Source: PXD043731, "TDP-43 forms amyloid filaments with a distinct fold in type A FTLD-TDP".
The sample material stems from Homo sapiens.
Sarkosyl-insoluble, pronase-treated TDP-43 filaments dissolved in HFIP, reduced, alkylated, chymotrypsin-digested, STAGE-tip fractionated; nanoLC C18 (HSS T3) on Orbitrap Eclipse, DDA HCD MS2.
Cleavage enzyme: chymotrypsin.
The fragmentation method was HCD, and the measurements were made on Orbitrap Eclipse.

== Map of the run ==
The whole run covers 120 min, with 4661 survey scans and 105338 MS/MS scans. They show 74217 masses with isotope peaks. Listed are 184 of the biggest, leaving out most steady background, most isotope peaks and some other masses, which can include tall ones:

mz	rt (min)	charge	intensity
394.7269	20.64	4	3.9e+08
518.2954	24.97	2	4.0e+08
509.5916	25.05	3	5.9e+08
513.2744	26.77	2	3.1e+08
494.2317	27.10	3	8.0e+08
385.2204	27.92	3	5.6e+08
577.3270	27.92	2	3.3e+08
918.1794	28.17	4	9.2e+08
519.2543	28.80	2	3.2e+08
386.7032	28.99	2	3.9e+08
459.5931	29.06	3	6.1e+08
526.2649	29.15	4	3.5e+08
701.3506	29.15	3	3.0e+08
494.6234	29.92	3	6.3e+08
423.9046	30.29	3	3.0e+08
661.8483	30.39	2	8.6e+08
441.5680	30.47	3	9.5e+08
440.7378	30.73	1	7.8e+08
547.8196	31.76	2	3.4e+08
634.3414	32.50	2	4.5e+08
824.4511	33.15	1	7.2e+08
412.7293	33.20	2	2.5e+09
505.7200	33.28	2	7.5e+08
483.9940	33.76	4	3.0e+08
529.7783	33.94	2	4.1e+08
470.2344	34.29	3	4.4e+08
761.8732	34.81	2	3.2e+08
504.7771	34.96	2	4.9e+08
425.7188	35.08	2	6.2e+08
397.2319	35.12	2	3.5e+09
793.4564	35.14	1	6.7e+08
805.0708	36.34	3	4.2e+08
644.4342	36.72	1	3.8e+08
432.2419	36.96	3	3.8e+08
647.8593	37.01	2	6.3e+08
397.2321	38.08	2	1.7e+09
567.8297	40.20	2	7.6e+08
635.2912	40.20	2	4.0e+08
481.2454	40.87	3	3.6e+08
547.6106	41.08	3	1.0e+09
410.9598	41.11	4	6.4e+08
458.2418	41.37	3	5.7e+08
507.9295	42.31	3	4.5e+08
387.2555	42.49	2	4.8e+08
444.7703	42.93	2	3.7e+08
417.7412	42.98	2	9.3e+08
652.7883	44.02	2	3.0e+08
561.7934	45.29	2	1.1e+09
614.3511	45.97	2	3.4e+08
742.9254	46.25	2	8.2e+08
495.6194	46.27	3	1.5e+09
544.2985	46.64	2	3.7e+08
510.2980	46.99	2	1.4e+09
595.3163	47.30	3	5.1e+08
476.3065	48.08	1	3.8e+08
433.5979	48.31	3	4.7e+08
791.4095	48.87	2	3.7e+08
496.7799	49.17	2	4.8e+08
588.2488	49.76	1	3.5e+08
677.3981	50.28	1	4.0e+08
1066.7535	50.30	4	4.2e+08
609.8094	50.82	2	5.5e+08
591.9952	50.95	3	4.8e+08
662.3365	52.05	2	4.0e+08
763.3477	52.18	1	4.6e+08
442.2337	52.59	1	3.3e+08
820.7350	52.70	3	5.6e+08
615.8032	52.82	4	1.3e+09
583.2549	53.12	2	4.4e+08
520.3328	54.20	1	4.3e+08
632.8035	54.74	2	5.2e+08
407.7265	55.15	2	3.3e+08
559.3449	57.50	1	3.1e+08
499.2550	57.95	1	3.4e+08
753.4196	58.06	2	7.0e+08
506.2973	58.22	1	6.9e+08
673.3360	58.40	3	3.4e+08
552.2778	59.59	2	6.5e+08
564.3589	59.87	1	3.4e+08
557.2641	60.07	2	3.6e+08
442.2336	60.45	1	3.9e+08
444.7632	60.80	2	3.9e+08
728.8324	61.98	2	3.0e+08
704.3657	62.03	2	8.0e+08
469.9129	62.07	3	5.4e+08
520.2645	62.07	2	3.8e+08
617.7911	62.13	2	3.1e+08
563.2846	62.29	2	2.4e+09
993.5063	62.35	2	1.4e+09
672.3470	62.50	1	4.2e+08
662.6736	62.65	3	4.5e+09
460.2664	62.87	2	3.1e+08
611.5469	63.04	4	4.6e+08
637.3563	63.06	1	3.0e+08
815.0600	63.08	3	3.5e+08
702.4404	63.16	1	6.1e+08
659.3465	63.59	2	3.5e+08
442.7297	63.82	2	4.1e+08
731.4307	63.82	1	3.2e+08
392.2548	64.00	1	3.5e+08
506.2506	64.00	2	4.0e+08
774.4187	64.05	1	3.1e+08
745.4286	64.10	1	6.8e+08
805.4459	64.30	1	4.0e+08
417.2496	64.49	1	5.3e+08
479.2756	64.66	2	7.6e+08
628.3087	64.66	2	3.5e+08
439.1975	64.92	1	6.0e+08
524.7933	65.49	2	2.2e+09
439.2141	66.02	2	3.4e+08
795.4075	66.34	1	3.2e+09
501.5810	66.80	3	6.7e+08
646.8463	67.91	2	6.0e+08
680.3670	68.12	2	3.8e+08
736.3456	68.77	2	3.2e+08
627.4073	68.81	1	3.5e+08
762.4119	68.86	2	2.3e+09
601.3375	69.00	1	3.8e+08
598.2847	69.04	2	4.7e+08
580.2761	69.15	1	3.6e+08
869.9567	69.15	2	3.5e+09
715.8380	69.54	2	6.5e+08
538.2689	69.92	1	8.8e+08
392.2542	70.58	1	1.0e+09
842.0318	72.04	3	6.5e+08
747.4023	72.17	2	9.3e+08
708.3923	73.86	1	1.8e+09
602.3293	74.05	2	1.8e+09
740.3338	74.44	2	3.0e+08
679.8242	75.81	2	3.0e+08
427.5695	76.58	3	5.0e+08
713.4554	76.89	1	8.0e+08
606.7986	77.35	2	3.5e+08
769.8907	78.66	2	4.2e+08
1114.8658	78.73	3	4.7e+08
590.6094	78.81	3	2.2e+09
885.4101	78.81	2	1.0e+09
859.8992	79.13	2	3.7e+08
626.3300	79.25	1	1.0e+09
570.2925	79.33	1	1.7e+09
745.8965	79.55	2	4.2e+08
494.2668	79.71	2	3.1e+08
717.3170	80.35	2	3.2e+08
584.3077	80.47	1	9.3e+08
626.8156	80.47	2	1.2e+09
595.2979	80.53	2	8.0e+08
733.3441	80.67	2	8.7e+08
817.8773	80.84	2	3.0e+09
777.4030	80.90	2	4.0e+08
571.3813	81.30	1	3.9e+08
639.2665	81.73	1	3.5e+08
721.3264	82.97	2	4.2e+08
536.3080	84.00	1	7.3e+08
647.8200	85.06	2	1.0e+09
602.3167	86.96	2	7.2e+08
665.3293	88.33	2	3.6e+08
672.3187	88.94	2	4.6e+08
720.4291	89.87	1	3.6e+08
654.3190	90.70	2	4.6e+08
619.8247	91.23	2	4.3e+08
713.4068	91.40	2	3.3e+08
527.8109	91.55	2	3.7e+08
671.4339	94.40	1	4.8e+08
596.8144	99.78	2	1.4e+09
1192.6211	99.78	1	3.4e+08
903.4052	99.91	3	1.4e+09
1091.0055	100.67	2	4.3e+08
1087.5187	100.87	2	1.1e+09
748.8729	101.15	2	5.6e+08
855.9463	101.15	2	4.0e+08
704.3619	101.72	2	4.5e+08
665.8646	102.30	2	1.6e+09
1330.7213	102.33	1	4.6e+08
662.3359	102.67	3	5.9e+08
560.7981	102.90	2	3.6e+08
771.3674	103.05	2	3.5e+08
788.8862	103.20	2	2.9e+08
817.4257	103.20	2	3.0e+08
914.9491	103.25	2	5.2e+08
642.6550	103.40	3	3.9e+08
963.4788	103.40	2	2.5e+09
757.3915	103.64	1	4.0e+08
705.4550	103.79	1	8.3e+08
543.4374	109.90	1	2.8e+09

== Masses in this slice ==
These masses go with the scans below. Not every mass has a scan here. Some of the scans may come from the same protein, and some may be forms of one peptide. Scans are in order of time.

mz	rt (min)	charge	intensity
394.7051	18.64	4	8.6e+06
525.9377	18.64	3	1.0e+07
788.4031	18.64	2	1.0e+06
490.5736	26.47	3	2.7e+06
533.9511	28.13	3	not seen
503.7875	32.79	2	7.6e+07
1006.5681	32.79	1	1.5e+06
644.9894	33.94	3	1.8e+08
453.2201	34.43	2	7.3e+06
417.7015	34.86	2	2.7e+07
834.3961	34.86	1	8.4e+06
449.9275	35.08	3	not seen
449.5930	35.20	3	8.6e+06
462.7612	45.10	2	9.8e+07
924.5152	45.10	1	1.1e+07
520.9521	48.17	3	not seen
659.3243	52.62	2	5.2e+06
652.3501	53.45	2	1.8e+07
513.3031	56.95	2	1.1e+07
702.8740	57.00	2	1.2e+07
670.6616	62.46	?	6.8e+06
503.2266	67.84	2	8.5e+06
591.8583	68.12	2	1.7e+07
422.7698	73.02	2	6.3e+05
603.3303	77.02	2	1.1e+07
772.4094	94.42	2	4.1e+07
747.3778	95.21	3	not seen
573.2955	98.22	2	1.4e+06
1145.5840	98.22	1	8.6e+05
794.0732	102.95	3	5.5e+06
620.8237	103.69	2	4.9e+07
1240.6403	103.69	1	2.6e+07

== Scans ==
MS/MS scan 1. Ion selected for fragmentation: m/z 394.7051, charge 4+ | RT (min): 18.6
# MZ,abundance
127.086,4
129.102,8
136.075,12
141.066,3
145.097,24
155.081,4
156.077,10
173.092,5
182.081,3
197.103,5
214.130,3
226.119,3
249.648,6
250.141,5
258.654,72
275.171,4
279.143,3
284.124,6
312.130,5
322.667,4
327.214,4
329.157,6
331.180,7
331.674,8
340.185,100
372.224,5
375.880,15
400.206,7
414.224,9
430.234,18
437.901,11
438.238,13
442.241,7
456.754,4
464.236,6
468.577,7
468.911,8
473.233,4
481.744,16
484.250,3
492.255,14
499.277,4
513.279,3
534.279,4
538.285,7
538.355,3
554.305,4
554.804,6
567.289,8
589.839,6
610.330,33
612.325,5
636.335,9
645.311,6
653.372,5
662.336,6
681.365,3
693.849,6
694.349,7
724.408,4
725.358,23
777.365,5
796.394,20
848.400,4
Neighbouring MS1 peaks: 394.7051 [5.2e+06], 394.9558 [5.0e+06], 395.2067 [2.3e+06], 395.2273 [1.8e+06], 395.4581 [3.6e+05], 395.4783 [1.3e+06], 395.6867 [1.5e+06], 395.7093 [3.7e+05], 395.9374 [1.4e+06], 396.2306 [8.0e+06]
ID: TADGRLPADQRRGY, probability 99%
Matched peaks: 182.08 -> y1, 340.19 -> y5(2+), 481.74 -> y8(2+), 538.29 -> y9(2+), 430.23 -> y11(3+), 468.58 -> y12(3+), 492.26 -> y13(3+), 173.09 -> b2, 534.28 -> y4-NH3, 662.34 -> y5-NH3, 331.67 -> y5-NH3(2+), 777.37 -> y6-NH3, 848.40 -> y7-NH3, 473.23 -> y8-NH3(2+), 636.34 -> y11-NH3(2+), 693.85 -> y12-NH3(2+), 155.08 -> b2-H2O, 694.35 -> b7-NH3, 145.10 -> a2, 214.13 -> internal-GR, 284.12 -> internal-PAD, 327.21 -> internal-GRL, 329.16 -> internal-DGR, 442.24 -> internal-DGRL, 136.08 -> imm(Y), 468.91 -> y12(3+)+i

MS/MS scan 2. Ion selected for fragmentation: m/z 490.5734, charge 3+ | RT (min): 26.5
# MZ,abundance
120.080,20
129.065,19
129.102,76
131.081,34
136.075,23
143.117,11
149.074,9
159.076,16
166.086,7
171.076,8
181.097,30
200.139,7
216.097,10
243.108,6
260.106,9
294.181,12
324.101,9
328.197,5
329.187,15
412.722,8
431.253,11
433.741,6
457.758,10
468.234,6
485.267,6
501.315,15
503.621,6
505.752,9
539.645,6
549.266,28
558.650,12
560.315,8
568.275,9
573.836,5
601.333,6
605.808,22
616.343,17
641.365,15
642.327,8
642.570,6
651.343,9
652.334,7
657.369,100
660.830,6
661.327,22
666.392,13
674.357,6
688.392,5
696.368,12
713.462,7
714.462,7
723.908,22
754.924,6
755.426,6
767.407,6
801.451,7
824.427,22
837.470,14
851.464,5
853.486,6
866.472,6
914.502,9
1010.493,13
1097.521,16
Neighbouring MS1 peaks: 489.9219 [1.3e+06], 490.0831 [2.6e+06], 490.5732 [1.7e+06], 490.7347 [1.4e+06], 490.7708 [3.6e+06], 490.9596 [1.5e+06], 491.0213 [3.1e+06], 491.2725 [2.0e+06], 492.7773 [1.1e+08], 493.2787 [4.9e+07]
ID: MQLSGEGAKTREY, probability 99%
Matched peaks: 568.28 -> y4, 696.37 -> y5, 767.41 -> y6, 824.43 -> y7, 412.72 -> y7(2+), 1010.49 -> y9, 505.75 -> y9(2+), 1097.52 -> y10, 549.27 -> y10(2+), 605.81 -> y11(2+), 260.11 -> b2, 468.23 -> y8-H2O(2+), 660.83 -> y12-H2O(2+), 661.33 -> y12-NH3(2+), 136.08 -> imm(Y)

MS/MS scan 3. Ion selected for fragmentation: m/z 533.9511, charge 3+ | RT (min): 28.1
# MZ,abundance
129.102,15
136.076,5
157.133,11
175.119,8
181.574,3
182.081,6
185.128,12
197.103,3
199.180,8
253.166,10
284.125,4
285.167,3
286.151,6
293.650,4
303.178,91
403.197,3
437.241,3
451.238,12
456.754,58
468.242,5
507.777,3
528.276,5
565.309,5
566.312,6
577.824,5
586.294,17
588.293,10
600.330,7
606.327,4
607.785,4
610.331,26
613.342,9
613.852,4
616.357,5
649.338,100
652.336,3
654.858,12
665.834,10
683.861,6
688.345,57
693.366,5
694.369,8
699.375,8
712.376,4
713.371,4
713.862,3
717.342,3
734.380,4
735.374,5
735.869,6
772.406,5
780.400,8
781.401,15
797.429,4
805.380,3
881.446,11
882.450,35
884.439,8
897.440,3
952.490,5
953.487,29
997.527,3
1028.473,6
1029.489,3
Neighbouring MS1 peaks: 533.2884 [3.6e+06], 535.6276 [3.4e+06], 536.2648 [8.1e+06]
ID: IRMTADGRLPADQR, probability 90%
Matched peaks: 175.12 -> y1, 303.18 -> y2, 586.29 -> y5, 293.65 -> y5(2+), 699.38 -> y6, 456.75 -> y8(2+), 665.83 -> y12(2+), 688.35 -> b6, 451.24 -> b8(2+), 507.78 -> b9(2+), 649.34 -> b12(2+), 713.37 -> b13(2+), 285.17 -> y2-H2O, 286.15 -> y2-NH3, 735.37 -> y13-NH3(2+), 253.17 -> b2-NH3, 884.44 -> b8-NH3, 997.53 -> b9-NH3, 528.28 -> precursor-NH3(3+), 284.13 -> internal-PAD

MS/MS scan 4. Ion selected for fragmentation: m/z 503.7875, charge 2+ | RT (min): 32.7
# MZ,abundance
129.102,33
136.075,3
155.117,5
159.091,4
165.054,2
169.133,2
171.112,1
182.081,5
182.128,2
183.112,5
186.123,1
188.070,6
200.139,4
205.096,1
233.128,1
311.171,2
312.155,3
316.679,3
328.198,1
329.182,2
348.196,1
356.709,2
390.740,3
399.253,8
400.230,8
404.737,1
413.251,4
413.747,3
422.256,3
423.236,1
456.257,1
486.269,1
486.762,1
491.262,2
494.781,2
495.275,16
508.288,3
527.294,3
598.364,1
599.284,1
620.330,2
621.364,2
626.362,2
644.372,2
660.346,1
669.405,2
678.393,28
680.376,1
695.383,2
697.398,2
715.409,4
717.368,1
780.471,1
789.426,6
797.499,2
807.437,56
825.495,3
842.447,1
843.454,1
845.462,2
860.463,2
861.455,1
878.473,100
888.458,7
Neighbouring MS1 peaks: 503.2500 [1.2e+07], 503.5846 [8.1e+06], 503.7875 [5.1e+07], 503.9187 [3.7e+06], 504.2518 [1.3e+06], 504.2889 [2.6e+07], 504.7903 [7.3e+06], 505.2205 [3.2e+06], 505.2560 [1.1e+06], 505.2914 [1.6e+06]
ID: KAEGLRGIY, probability 99%
Matched peaks: 182.08 -> y1, 508.29 -> y4, 678.39 -> y6, 807.44 -> y7, 878.47 -> y8, 200.14 -> b2, 329.18 -> b3, 328.20 -> b6(2+), 356.71 -> b7(2+), 825.50 -> b8, 413.25 -> b8(2+), 491.26 -> y4-NH3, 789.43 -> y7-H2O, 860.46 -> y8-H2O, 182.13 -> b2-H2O, 183.11 -> b2-NH3, 311.17 -> b3-H2O, 312.16 -> b3-NH3, 695.38 -> b7-NH3, 348.20 -> b7-NH3(2+), 404.74 -> b8-NH3(2+), 797.50 -> a8, 494.78 -> precursor-H2O(2+), 495.28 -> precursor-NH3(2+), 171.11 -> internal-GL, 456.26 -> internal-EGLR, 136.08 -> imm(Y)
Further peaks fit a co-eluting peptide: RKDPYGKPVDM(+15.99)W (3+), giving 205.10 -> y1, 400.23 -> b3, 660.35 -> b5, 717.37 -> b6, 845.46 -> b7

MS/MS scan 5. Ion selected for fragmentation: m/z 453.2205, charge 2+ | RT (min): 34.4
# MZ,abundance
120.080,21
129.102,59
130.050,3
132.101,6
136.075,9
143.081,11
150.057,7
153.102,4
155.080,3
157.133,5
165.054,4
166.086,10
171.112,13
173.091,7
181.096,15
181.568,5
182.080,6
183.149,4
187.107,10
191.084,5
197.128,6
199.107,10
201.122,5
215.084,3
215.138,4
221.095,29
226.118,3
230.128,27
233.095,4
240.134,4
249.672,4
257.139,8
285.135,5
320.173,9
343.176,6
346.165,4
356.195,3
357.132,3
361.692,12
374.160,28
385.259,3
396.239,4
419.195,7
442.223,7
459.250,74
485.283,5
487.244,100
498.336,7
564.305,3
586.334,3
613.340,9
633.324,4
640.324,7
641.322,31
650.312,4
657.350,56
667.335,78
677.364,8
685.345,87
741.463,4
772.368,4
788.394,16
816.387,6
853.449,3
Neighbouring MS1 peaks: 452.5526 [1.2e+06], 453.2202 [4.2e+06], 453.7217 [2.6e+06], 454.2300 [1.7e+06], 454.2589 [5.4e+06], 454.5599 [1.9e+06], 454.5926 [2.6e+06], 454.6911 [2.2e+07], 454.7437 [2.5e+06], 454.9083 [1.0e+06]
ID: RGC(+57.02)IPTMA, probability 95%
Matched peaks: 221.10 -> y2, 419.20 -> y4, 374.16 -> b3, 487.24 -> b4, 685.35 -> b6, 343.18 -> b6(2+), 816.39 -> b7, 357.13 -> b3-NH3, 667.34 -> b6-H2O, 346.17 -> a3, 459.25 -> a4, 657.35 -> a6, 788.39 -> a7

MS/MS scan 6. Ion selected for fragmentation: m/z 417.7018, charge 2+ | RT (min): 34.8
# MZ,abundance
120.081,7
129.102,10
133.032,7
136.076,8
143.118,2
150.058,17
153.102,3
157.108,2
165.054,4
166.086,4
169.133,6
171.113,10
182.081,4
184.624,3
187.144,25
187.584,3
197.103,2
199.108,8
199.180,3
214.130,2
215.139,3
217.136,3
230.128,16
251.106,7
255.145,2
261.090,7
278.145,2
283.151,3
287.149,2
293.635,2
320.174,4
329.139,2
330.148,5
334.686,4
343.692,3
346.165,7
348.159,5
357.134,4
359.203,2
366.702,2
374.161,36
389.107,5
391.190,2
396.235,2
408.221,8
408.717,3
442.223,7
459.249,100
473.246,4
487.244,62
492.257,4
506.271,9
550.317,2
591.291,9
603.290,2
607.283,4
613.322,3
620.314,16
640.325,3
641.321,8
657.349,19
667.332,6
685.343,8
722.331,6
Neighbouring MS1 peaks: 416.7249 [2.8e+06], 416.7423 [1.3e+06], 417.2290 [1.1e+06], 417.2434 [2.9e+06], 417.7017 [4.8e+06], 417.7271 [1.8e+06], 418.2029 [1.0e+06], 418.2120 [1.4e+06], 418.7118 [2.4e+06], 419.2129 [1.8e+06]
Relative to scan 5, the neutral mass is about 71.04 Da lighter. Recurring here: scan 5's b3, b4 and b6. Shifted by that mass: that scan's y2 to 150.06 (y1 here), y4 to 348.16 (y3 here).
ID: RGC(+57.02)IPTM, probability 99%
Matched peaks: 150.06 -> y1, 251.11 -> y2, 348.16 -> y3, 214.13 -> b2, 374.16 -> b3, 487.24 -> b4, 685.34 -> b6, 330.15 -> y3-H2O, 197.10 -> b2-NH3, 357.13 -> b3-NH3, 667.33 -> b6-H2O, 346.17 -> a3, 459.25 -> a4, 657.35 -> a6

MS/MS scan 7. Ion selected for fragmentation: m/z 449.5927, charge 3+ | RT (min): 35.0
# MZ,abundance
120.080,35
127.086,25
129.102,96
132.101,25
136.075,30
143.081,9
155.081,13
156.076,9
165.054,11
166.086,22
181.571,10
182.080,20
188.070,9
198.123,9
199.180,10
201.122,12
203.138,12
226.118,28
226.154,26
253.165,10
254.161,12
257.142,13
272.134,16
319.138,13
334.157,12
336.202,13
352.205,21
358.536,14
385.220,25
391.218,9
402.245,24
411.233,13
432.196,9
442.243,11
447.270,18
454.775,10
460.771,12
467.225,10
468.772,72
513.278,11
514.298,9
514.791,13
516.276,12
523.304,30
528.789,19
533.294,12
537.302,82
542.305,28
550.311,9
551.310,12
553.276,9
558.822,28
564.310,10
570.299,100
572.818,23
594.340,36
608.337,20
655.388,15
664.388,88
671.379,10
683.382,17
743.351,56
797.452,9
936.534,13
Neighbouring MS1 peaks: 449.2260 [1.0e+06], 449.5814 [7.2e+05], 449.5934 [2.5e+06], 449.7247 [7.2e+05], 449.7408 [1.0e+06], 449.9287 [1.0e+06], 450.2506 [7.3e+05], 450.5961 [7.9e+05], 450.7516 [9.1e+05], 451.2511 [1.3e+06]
ID: RDIQGLPRHAAL, probability 99%
Matched peaks: 132.10 -> y1, 203.14 -> y2, 411.23 -> y4, 664.39 -> y6, 272.13 -> b2, 385.22 -> b3, 513.28 -> b4, 257.14 -> b4(2+), 570.30 -> b5, 683.38 -> b6, 936.53 -> b8, 468.77 -> b8(2+), 537.30 -> b9(2+), 572.82 -> b10(2+), 608.34 -> b11(2+), 550.31 -> y5-NH3, 553.28 -> b5-NH3, 528.79 -> b9-NH3(2+), 564.31 -> b10-NH3(2+), 542.31 -> a5, 655.39 -> a6, 143.08 -> internal-AA, 254.16 -> internal-PR, 391.22 -> internal-PRH, 533.29 -> internal-PRHAA

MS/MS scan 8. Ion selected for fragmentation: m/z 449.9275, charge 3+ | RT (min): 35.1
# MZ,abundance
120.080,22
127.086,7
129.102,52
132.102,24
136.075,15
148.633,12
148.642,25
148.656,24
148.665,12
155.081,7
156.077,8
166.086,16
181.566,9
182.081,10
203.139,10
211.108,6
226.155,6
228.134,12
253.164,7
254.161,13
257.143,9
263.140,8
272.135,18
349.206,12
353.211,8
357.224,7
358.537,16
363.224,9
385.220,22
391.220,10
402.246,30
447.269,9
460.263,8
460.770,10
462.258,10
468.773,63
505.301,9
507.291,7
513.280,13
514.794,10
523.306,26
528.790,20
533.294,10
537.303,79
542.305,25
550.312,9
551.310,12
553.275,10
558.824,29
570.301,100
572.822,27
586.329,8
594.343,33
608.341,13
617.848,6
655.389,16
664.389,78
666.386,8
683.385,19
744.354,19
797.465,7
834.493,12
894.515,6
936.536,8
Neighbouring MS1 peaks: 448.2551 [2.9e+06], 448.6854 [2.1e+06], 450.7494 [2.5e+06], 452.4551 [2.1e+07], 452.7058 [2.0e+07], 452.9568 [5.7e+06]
ID: RDIQGLPRHAAL selected as M+1, probability 99%
Matched peaks: 132.10 -> y1, 203.14 -> y2, 664.39 -> y6, 834.49 -> y8, 272.14 -> b2, 385.22 -> b3, 513.28 -> b4, 257.14 -> b4(2+), 570.30 -> b5, 683.39 -> b6, 936.54 -> b8, 468.77 -> b8(2+), 537.30 -> b9(2+), 572.82 -> b10(2+), 608.34 -> b11(2+), 550.31 -> y5-NH3, 553.28 -> b5-NH3, 460.26 -> b8-NH3(2+), 528.79 -> b9-NH3(2+), 357.22 -> a3, 542.31 -> a5, 655.39 -> a6, 254.16 -> internal-PR, 391.22 -> internal-PRH, 462.26 -> internal-PRHA, 533.29 -> internal-PRHAA

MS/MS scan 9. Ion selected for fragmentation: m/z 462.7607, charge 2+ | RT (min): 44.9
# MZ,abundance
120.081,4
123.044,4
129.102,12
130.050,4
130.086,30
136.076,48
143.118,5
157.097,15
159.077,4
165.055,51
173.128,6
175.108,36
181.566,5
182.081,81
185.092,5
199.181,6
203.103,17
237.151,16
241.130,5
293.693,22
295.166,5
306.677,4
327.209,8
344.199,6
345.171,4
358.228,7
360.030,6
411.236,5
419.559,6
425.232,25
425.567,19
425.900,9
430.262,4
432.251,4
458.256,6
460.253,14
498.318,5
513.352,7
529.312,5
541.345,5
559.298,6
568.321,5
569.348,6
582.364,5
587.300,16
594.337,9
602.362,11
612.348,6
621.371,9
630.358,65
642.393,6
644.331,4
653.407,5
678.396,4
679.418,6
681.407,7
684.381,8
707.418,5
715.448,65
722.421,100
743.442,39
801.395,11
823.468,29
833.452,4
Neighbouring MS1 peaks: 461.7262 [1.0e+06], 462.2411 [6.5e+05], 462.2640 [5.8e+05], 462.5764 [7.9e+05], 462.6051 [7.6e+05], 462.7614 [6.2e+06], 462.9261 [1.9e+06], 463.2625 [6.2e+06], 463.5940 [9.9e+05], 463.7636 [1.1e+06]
ID: TTTRLGIY, probability 99%
Matched peaks: 182.08 -> y1, 295.17 -> y2, 621.37 -> y5, 722.42 -> y6, 823.47 -> y7, 203.10 -> b2, 460.25 -> b4, 630.36 -> b6, 743.44 -> b7, 185.09 -> b2-H2O, 612.35 -> b6-H2O, 306.68 -> b6-H2O(2+), 175.11 -> a2, 602.36 -> a6, 715.45 -> a7, 136.08 -> imm(Y)

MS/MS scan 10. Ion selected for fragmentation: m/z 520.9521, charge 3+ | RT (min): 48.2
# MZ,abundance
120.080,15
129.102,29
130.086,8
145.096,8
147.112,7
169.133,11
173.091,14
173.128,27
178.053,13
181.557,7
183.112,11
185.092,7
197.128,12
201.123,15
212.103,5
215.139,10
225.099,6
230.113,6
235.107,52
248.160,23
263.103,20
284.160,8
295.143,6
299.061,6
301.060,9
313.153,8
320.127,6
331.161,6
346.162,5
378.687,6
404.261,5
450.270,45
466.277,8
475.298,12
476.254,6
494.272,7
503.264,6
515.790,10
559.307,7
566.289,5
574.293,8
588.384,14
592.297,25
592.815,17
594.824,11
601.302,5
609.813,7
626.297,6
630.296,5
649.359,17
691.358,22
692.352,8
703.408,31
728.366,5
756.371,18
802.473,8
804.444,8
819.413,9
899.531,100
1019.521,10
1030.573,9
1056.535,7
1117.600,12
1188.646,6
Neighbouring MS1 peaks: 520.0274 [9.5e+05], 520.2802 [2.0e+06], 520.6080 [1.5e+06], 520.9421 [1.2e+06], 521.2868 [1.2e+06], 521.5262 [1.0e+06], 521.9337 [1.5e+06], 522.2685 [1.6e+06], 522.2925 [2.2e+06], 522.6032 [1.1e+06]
ID: VTTAASMPVDIAKTR, probability 99%
Matched peaks: 404.26 -> y3, 475.30 -> y4, 588.38 -> y5, 703.41 -> y6, 802.47 -> y7, 899.53 -> y8, 450.27 -> y8(2+), 1030.57 -> y9, 515.79 -> y9(2+), 1117.60 -> y10, 559.31 -> y10(2+), 1188.65 -> y11, 594.82 -> y11(2+), 201.12 -> b2, 183.11 -> b2-H2O, 284.16 -> b3-H2O, 173.13 -> a2, 212.10 -> internal-AAS-H2O, 230.11 -> internal-AAS, 331.16 -> internal-TAAS

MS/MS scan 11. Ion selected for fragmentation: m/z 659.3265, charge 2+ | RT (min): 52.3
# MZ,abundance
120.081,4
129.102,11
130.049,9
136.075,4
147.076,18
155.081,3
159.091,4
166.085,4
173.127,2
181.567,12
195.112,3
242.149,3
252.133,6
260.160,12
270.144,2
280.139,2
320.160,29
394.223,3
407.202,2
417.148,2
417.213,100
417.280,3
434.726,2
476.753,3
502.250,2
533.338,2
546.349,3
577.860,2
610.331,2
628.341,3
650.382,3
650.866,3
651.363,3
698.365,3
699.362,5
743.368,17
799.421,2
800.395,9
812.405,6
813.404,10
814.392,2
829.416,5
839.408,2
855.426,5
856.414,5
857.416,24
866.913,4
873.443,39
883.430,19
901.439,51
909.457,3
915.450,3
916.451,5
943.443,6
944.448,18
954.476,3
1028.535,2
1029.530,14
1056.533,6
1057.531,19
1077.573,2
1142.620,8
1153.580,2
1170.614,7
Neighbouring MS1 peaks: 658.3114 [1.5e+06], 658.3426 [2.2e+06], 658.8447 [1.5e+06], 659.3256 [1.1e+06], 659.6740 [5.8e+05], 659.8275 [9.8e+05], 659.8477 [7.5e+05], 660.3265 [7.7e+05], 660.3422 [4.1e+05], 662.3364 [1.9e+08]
ID: ERLTGADGTPPGF, probability 99%
Matched peaks: 166.09 -> y1, 320.16 -> y3, 417.21 -> y4, 628.34 -> b6, 743.37 -> b7, 800.40 -> b8, 901.44 -> b9, 610.33 -> b6-H2O, 883.43 -> b9-H2O, 873.44 -> a9, 155.08 -> internal-PG, 195.11 -> internal-PP, 252.13 -> internal-PPG, 120.08 -> imm(F)

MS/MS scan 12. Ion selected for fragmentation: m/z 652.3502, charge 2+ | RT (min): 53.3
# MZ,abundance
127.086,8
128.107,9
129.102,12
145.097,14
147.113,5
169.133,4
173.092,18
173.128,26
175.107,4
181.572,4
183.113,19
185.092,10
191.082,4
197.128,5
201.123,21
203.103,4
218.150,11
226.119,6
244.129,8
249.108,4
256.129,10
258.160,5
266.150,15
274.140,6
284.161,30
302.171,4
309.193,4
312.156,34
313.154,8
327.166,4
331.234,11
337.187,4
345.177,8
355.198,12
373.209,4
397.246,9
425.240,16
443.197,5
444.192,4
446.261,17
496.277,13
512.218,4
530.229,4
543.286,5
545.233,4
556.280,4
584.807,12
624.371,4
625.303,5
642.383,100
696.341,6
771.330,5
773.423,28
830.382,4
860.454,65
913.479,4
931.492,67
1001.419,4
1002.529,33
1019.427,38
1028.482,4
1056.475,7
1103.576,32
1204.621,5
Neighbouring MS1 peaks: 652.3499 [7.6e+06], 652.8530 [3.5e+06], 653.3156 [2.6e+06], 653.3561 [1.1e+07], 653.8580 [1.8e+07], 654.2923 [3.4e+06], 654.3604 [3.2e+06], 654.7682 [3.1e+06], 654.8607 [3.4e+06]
Relative to scan 10, the neutral mass is about 257.15 Da lighter. Shared peaks include that scan's b2. Shifted by that mass: that scan's y3 to 147.11 (y1 here), y4 to 218.15 (y2 here), y5 to 331.23 (y3 here), y6 to 446.26 (y4 here), y8 to 642.38 (y6 here).
ID: VTTAASMPVDIAK, probability 99%
Matched peaks: 147.11 -> y1, 218.15 -> y2, 331.23 -> y3, 446.26 -> y4, 642.38 -> y6, 773.42 -> y7, 860.45 -> y8, 931.49 -> y9, 1002.53 -> y10, 1103.58 -> y11, 1204.62 -> y12, 201.12 -> b2, 302.17 -> b3, 373.21 -> b4, 129.10 -> y1-H2O, 624.37 -> y6-H2O, 913.48 -> y9-H2O, 543.29 -> y11-H2O(2+), 183.11 -> b2-H2O, 284.16 -> b3-H2O, 355.20 -> b4-H2O, 173.13 -> a2, 145.10 -> internal-TA-CO, 169.13 -> internal-PV-CO, 173.09 -> internal-TA, 175.11 -> internal-TT-CO, 185.09 -> internal-TT-H2O, 197.13 -> internal-PV, 203.10 -> internal-TT, 226.12 -> internal-TAA-H2O, 244.13 -> internal-TAA, 256.13 -> internal-TTA-H2O, 274.14 -> internal-TTA, 312.16 -> internal-PVD, 345.18 -> internal-TTAA, 425.24 -> internal-PVDI, 443.20 -> internal-MPVD, 496.28 -> internal-PVDIA

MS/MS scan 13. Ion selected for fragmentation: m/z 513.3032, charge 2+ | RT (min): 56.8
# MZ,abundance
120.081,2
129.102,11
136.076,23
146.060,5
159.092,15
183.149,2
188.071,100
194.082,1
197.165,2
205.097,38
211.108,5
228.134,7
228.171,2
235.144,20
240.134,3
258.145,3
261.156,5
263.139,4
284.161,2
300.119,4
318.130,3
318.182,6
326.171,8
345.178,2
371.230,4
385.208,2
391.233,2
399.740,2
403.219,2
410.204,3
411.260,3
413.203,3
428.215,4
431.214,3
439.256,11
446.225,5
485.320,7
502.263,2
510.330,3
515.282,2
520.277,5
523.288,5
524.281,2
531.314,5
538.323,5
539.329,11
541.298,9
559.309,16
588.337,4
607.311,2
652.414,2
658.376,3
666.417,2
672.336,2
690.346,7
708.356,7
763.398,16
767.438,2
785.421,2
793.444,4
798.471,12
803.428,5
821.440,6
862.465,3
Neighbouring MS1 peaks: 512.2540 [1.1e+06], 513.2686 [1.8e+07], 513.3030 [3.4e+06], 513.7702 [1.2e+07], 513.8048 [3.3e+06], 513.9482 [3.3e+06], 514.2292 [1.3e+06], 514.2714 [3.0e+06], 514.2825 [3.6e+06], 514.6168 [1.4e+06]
ID: unknown

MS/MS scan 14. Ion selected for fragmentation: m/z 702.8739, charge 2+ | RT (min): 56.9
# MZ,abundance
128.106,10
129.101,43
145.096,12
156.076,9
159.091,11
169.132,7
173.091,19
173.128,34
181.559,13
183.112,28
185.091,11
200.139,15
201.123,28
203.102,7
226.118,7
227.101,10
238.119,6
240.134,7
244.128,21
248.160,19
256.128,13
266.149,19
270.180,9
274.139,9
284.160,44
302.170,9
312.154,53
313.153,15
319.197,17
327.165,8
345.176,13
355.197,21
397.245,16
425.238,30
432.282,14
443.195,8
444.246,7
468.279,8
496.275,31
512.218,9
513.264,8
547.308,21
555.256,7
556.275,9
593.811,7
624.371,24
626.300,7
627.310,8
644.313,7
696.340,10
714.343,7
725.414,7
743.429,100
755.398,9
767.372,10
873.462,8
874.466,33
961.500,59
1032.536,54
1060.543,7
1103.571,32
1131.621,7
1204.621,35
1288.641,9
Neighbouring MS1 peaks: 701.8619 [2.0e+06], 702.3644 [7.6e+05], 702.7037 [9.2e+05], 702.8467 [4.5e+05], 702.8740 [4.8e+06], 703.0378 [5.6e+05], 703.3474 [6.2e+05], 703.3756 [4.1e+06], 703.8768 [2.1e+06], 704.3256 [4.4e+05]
Relative to scan 12, the neutral mass is about 101.05 Da heavier. Recurring here: that scan's b2 and b3. Moved by the same mass: scan 12's y1 to 248.16 (y2 here), y2 to 319.20 (y3 here), y3 to 432.28 (y4 here), y4 to 547.31 (y5 here), y6 to 743.43 (y7 here).
ID: VTTAASMPVDIAKT, probability 99%
Matched peaks: 248.16 -> y2, 319.20 -> y3, 432.28 -> y4, 547.31 -> y5, 743.43 -> y7, 874.47 -> y8, 961.50 -> y9, 1032.54 -> y10, 1103.57 -> y11, 1204.62 -> y12, 201.12 -> b2, 302.17 -> b3, 444.25 -> b5, 725.41 -> y7-H2O, 593.81 -> y12-H2O(2+), 1288.64 -> y13-NH3, 183.11 -> b2-H2O, 284.16 -> b3-H2O, 355.20 -> b4-H2O, 513.26 -> b6-H2O, 173.13 -> a2, 145.10 -> internal-TA-CO, 173.09 -> internal-TA, 185.09 -> internal-TT-H2O, 200.14 -> internal-AK, 203.10 -> internal-TT, 226.12 -> internal-TAA-H2O, 244.13 -> internal-TAA, 256.13 -> internal-TTA-H2O, 274.14 -> internal-TTA, 312.15 -> internal-PVD, 345.18 -> internal-TTAA, 425.24 -> internal-PVDI, 443.20 -> internal-MPVD, 496.28 -> internal-PVDIA, 624.37 -> internal-PVDIAK

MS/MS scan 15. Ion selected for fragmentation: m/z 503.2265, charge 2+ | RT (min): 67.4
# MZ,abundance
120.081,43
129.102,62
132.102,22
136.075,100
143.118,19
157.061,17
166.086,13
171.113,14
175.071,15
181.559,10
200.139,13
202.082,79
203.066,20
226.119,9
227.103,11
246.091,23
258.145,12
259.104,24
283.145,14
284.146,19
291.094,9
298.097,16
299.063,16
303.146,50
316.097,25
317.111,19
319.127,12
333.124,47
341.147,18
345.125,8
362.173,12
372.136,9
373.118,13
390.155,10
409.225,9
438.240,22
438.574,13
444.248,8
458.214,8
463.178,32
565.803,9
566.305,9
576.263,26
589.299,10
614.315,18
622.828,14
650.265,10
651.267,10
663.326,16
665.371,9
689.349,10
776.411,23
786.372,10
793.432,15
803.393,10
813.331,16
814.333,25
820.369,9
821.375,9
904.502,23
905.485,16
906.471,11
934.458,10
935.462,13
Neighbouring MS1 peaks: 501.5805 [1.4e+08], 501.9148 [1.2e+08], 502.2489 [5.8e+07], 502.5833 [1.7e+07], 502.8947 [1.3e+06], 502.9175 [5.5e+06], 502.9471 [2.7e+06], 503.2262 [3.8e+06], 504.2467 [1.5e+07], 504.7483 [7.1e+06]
ID: SDNILC(+57.02)HF, probability 99%
Matched peaks: 166.09 -> y1, 303.15 -> y2, 463.18 -> y3, 576.26 -> y4, 689.35 -> y5, 803.39 -> y6, 203.07 -> b2, 317.11 -> b3, 786.37 -> y6-NH3, 175.07 -> a2, 120.08 -> imm(F)

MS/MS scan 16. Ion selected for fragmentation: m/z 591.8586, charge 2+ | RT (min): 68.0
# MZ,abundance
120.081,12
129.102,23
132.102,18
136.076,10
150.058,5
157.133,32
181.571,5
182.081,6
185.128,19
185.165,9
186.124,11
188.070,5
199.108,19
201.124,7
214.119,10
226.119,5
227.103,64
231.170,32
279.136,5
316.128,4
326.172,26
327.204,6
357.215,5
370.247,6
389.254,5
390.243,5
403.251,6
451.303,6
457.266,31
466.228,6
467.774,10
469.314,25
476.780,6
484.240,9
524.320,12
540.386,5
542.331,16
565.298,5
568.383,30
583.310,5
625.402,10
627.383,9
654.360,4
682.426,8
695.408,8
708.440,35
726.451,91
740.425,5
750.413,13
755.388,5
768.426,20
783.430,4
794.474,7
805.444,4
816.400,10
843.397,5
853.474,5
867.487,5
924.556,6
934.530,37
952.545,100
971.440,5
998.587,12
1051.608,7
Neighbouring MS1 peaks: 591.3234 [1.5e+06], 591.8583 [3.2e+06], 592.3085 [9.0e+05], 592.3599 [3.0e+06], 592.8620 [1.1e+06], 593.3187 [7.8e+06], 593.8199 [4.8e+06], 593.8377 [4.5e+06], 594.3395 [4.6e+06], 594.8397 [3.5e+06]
ID: ALGKVVGTPEVL, probability 99%
Matched peaks: 132.10 -> y1, 231.17 -> y2, 457.27 -> y4, 998.59 -> y10, 185.13 -> b2, 370.25 -> b4, 469.31 -> b5, 568.38 -> b6, 625.40 -> b7, 726.45 -> b8, 952.55 -> b10, 476.78 -> b10(2+), 1051.61 -> b11, 451.30 -> b5-H2O, 708.44 -> b8-H2O, 403.25 -> b9-H2O(2+), 934.53 -> b10-H2O, 467.77 -> b10-H2O(2+), 157.13 -> a2, 540.39 -> a6, 924.56 -> a10, 186.12 -> internal-GK, 199.11 -> internal-TP, 227.10 -> internal-PE, 326.17 -> internal-PEV, 357.22 -> internal-VVGT

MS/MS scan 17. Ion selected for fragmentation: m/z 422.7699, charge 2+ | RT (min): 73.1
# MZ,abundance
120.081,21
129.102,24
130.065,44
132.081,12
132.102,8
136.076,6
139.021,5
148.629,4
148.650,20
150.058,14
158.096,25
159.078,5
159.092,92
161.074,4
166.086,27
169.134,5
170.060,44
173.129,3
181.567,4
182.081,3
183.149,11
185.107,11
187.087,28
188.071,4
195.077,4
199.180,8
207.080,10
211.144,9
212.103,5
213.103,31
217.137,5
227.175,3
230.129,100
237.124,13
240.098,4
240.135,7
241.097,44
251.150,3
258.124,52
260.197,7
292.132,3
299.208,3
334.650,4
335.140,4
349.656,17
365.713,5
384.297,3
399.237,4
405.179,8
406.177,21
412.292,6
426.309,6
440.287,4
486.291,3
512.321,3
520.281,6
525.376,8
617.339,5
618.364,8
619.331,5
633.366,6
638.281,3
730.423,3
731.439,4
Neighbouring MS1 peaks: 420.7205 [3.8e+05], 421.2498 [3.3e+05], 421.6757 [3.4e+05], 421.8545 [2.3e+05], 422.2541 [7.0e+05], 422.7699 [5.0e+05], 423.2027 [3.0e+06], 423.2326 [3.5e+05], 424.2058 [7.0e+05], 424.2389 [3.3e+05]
ID: LLKAVIGM, probability 90%
Matched peaks: 150.06 -> y1, 207.08 -> y2, 618.36 -> y6, 227.18 -> b2, 426.31 -> b4, 525.38 -> b5, 199.18 -> a2

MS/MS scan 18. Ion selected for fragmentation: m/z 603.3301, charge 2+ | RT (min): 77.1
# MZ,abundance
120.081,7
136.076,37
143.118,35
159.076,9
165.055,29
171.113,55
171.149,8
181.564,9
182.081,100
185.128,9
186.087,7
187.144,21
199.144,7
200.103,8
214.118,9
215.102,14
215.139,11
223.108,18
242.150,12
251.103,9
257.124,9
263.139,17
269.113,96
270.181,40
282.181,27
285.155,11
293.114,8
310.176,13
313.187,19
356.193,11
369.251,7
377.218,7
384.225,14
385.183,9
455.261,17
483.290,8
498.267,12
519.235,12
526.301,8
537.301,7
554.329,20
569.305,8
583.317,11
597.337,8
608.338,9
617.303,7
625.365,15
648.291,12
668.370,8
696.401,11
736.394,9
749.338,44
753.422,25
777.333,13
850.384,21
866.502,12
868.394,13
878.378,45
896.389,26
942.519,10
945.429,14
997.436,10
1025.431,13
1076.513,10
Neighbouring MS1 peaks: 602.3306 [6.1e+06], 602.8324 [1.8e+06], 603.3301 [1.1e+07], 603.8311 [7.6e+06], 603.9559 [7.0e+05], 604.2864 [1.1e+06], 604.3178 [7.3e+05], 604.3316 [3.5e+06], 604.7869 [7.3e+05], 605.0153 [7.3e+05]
ID: AVVVNAAQLASY, probability 99%
Matched peaks: 182.08 -> y1, 269.11 -> y2, 171.11 -> b2, 270.18 -> b3, 369.25 -> b4, 483.29 -> b5, 554.33 -> b6, 625.37 -> b7, 753.42 -> b8, 866.50 -> b9, 251.10 -> y2-H2O, 537.30 -> b6-NH3, 608.34 -> b7-NH3, 736.39 -> b8-NH3, 143.12 -> a2, 159.08 -> internal-AS, 171.15 -> internal-VV-CO, 185.13 -> internal-LA, 186.09 -> internal-NA, 199.14 -> internal-VV, 200.10 -> internal-AQ, 214.12 -> internal-VN, 242.15 -> internal-QL, 257.12 -> internal-NAA, 285.16 -> internal-VNA, 313.19 -> internal-VVN, 356.19 -> internal-VNAA, 384.23 -> internal-VVNA, 385.18 -> internal-NAAQ, 136.08 -> imm(Y)

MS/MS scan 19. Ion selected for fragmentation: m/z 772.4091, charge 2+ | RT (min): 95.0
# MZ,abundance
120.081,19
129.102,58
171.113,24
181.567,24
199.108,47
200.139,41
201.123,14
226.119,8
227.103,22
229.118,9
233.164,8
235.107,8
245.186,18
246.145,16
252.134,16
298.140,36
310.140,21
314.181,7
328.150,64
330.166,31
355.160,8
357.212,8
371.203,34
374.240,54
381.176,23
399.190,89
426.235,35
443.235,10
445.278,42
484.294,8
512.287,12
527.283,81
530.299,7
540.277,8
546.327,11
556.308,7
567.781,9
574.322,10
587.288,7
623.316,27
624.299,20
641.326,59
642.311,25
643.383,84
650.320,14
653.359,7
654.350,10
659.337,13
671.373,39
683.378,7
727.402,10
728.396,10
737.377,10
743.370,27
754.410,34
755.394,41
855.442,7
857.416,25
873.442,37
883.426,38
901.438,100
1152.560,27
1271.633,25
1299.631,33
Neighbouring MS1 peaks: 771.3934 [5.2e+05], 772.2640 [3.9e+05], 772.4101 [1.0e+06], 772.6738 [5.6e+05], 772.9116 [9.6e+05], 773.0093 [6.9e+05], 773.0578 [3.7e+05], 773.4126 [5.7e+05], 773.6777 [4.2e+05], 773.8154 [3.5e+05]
Compared with scan 11, the neutral mass is about 226.17 Da heavier. Recurring here: that scan's b7 and b9. Shifted by that mass: scan 11's y3 to 546.33 (y5 here), y4 to 643.38 (y6 here).
ID: ERLTGADGTPPGFLL, probability 90%
Matched peaks: 245.19 -> y2, 546.33 -> y5, 643.38 -> y6, 743.37 -> b7, 901.44 -> b9, 1152.56 -> b12, 1299.63 -> b13, 650.32 -> b13(2+), 540.28 -> b5-NH3, 883.43 -> b9-H2O, 567.78 -> b12-H2O(2+), 873.44 -> a9, 1271.63 -> a13, 252.13 -> internal-PPG, 512.29 -> internal-PPGFL, 120.08 -> imm(F)

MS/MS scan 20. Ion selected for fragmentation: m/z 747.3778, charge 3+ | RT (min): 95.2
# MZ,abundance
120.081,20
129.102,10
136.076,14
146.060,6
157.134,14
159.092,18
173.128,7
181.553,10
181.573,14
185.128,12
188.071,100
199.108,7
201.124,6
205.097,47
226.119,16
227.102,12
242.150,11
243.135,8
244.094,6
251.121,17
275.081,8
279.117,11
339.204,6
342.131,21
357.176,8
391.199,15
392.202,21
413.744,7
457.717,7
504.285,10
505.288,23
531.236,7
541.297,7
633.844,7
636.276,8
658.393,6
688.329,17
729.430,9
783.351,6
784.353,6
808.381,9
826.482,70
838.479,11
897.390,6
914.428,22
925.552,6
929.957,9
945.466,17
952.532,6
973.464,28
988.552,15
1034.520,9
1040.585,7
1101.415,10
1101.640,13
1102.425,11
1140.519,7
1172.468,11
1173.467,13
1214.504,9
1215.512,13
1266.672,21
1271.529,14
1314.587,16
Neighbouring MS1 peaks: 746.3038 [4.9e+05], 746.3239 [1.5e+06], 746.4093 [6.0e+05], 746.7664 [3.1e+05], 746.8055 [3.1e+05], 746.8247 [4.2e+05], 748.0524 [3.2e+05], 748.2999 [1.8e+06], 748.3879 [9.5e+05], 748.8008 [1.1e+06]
ID: ARDMGPPTFPEDVPALQREL selected as M+1, probability 90%
Matched peaks: 658.39 -> y5, 729.43 -> y6, 826.48 -> y7, 413.74 -> y7(2+), 925.55 -> y8, 1040.59 -> y9, 1266.67 -> y11, 633.84 -> y11(2+), 531.24 -> b5, 973.46 -> b9, 1314.59 -> b12, 243.14 -> y2-H2O, 808.38 -> b8-H2O, 945.47 -> a9, 342.13 -> internal-PED, 120.08 -> imm(F)

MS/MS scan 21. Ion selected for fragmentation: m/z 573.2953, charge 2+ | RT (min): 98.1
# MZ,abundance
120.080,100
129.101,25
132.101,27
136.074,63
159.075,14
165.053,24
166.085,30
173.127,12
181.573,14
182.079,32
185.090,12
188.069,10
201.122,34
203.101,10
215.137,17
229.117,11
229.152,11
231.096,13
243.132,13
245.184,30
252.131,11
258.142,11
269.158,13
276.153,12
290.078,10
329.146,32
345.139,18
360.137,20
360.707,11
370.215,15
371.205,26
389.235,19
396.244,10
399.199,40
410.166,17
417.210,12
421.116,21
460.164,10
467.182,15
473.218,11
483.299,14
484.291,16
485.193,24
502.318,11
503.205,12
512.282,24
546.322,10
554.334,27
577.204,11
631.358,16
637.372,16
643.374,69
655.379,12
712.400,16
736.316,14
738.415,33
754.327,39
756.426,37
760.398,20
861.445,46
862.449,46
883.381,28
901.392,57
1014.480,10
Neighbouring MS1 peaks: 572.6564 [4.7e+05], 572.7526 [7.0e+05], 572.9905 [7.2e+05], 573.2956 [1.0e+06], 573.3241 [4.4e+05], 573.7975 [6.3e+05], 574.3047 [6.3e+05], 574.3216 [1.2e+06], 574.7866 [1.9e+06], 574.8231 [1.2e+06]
Against scan 19, the neutral mass is about 398.23 Da lighter. Recurring here: scan 19's y2, y5 and y6. Moved by the same mass: scan 19's b7 to 345.14 (b4 here), b9 to 503.21 (b6 here), b12 to 754.33 (b9 here), b13 to 901.39 (b10 here).
ID: TGADGTPPGFLL, probability 99%
Matched peaks: 132.10 -> y1, 245.18 -> y2, 546.32 -> y5, 643.37 -> y6, 159.08 -> b2, 345.14 -> b4, 503.21 -> b6, 754.33 -> b9, 901.39 -> b10, 1014.48 -> b11, 485.19 -> b6-H2O, 736.32 -> b9-H2O, 883.38 -> b10-H2O, 252.13 -> internal-PPG, 399.20 -> internal-PPGF, 512.28 -> internal-PPGFL, 120.08 -> imm(F)

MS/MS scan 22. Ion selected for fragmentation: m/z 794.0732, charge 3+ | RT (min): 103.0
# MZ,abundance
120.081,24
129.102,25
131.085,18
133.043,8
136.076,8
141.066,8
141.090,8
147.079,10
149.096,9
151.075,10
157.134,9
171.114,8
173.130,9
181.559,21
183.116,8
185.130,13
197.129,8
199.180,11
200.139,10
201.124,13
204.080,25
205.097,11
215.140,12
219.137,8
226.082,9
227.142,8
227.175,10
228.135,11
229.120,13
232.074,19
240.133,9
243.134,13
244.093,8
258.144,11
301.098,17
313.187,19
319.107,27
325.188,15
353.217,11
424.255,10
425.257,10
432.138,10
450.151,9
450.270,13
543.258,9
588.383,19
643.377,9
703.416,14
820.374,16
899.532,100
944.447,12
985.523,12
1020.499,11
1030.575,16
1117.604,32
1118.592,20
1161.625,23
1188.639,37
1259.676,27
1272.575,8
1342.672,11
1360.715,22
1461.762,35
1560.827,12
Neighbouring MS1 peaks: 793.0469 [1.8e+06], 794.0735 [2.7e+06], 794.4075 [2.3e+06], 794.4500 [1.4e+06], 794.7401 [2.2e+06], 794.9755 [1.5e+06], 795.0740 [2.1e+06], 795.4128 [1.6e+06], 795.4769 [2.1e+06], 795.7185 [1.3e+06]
Relative to scan 10, the neutral mass is about 819.36 Da heavier. Shared peaks include that scan's y5, y6, y8, y8(2+), y9, y10 and y11. Shifted by that mass: that scan's b2 to 1020.50 (b10 here).
ID: C(+57.02)ASMISGLVTTAASMPVDIAKTR, probability 99%
Matched peaks: 588.38 -> y5, 703.42 -> y6, 899.53 -> y8, 450.27 -> y8(2+), 1030.58 -> y9, 1117.60 -> y10, 1188.64 -> y11, 1259.68 -> y12, 1360.72 -> y13, 1461.76 -> y14, 1560.83 -> y15, 232.07 -> b2, 319.11 -> b3, 450.15 -> b4, 820.37 -> b8, 1020.50 -> b10, 301.10 -> b3-H2O, 432.14 -> b4-H2O, 133.04 -> a1, 204.08 -> a2, 157.13 -> internal-IA-CO, 171.11 -> internal-GL, 173.13 -> internal-IS-CO, 185.13 -> internal-IA, 197.13 -> internal-PV, 200.14 -> internal-AK, 201.12 -> internal-IS, 229.12 -> internal-DI, 240.13 -> internal-ISG-H2O, 258.14 -> internal-ISG

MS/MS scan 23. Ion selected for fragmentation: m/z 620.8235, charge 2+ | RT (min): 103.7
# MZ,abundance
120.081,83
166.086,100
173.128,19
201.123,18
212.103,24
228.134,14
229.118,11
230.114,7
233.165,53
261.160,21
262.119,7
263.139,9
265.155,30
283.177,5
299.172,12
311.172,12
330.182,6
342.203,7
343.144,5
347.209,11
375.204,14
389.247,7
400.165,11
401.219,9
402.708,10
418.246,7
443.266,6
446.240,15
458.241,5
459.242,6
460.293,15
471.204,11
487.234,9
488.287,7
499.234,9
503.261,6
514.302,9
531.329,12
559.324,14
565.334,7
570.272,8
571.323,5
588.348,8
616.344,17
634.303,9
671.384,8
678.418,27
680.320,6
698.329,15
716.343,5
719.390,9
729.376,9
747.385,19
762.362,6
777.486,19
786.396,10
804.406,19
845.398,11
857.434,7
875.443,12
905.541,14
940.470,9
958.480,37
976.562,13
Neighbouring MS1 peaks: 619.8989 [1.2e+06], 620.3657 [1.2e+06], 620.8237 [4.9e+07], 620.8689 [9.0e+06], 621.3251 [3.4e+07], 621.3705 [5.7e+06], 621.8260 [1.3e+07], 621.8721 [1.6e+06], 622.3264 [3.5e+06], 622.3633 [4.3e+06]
ID: LFGGLAGMGATVF, probability 99%
Matched peaks: 166.09 -> y1, 265.16 -> y2, 261.16 -> b2, 375.20 -> b4, 488.29 -> b5, 559.32 -> b6, 616.34 -> b7, 747.39 -> b8, 804.41 -> b9, 875.44 -> b10, 729.38 -> b8-H2O, 786.40 -> b9-H2O, 857.43 -> b10-H2O, 958.48 -> b11-H2O, 233.17 -> a2, 347.21 -> a4, 460.29 -> a5, 531.33 -> a6, 588.35 -> a7, 719.39 -> a8, 173.13 -> internal-TV-CO, 201.12 -> internal-TV, 212.10 -> internal-GAT-H2O, 228.13 -> internal-GGL, 230.11 -> internal-GAT, 262.12 -> internal-FGG, 299.17 -> internal-GGLA, 120.08 -> imm(F)

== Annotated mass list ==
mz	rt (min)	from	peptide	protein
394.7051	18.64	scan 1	TADGRLPADQRRGY	SLC25A11
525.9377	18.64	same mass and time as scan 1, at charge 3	TADGRLPADQRRGY	SLC25A11
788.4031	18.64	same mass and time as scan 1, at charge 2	TADGRLPADQRRGY	SLC25A11
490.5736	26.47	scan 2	MQLSGEGAKTREY	SLC25A11
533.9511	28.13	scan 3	IRMTADGRLPADQR	SLC25A11
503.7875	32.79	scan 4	KAEGLRGIY	SLC25A11
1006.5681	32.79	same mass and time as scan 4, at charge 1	KAEGLRGIY	SLC25A11
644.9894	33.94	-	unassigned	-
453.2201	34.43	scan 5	RGC(+57.02)IPTMA	SLC25A11
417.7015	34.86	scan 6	RGC(+57.02)IPTM	SLC25A11
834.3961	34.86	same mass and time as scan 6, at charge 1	RGC(+57.02)IPTM	SLC25A11
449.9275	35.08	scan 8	RDIQGLPRHAAL selected as M+1	EHD2
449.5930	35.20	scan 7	RDIQGLPRHAAL	EHD2
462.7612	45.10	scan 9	TTTRLGIY	SLC25A11
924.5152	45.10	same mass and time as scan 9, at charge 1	TTTRLGIY	SLC25A11
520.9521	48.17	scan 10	VTTAASMPVDIAKTR	SLC25A11
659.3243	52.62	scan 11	ERLTGADGTPPGF	SLC25A11
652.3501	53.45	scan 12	VTTAASMPVDIAK	SLC25A11
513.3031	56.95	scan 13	unassigned	-
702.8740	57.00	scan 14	VTTAASMPVDIAKT	SLC25A11
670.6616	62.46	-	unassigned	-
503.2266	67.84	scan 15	SDNILC(+57.02)HF	SLC25A11
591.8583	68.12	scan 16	ALGKVVGTPEVL	EHD2
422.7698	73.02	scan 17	LLKAVIGM	SLC25A11
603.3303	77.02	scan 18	AVVVNAAQLASY	SLC25A11
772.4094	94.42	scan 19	ERLTGADGTPPGFLL	SLC25A11
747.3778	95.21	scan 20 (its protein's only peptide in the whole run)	ARDMGPPTFPEDVPALQREL selected as M+1	LZTS1 (rests on one peptide)
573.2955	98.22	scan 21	TGADGTPPGFLL	SLC25A11
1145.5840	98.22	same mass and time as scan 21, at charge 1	TGADGTPPGFLL	SLC25A11
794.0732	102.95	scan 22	C(+57.02)ASMISGLVTTAASMPVDIAKTR	SLC25A11
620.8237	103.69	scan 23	LFGGLAGMGATVF	SLC25A11
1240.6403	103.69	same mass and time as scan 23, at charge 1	LFGGLAGMGATVF	SLC25A11

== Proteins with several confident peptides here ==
- Scans 1, 2, 3, 4, 5, 6, 9, 10, 11, 12, 14, 15, 17, 18, 19, 21, 22 and 23: 18 peptides of Mitochondrial 2-oxoglutarate/malate carrier protein (SLC25A11, Q02978). These scans cover residues 26-38, 49-61, 73-81, 95-102, 107-127, 145-161, 182-189, 191-202 and 216-246 of its 314 residues.
- Scans 7, 8 and 16: 2 peptides of EH domain-containing protein 2 (EHD2, Q9NZN4). These scans cover residues 239-250 and 280-291 of its 543 residues.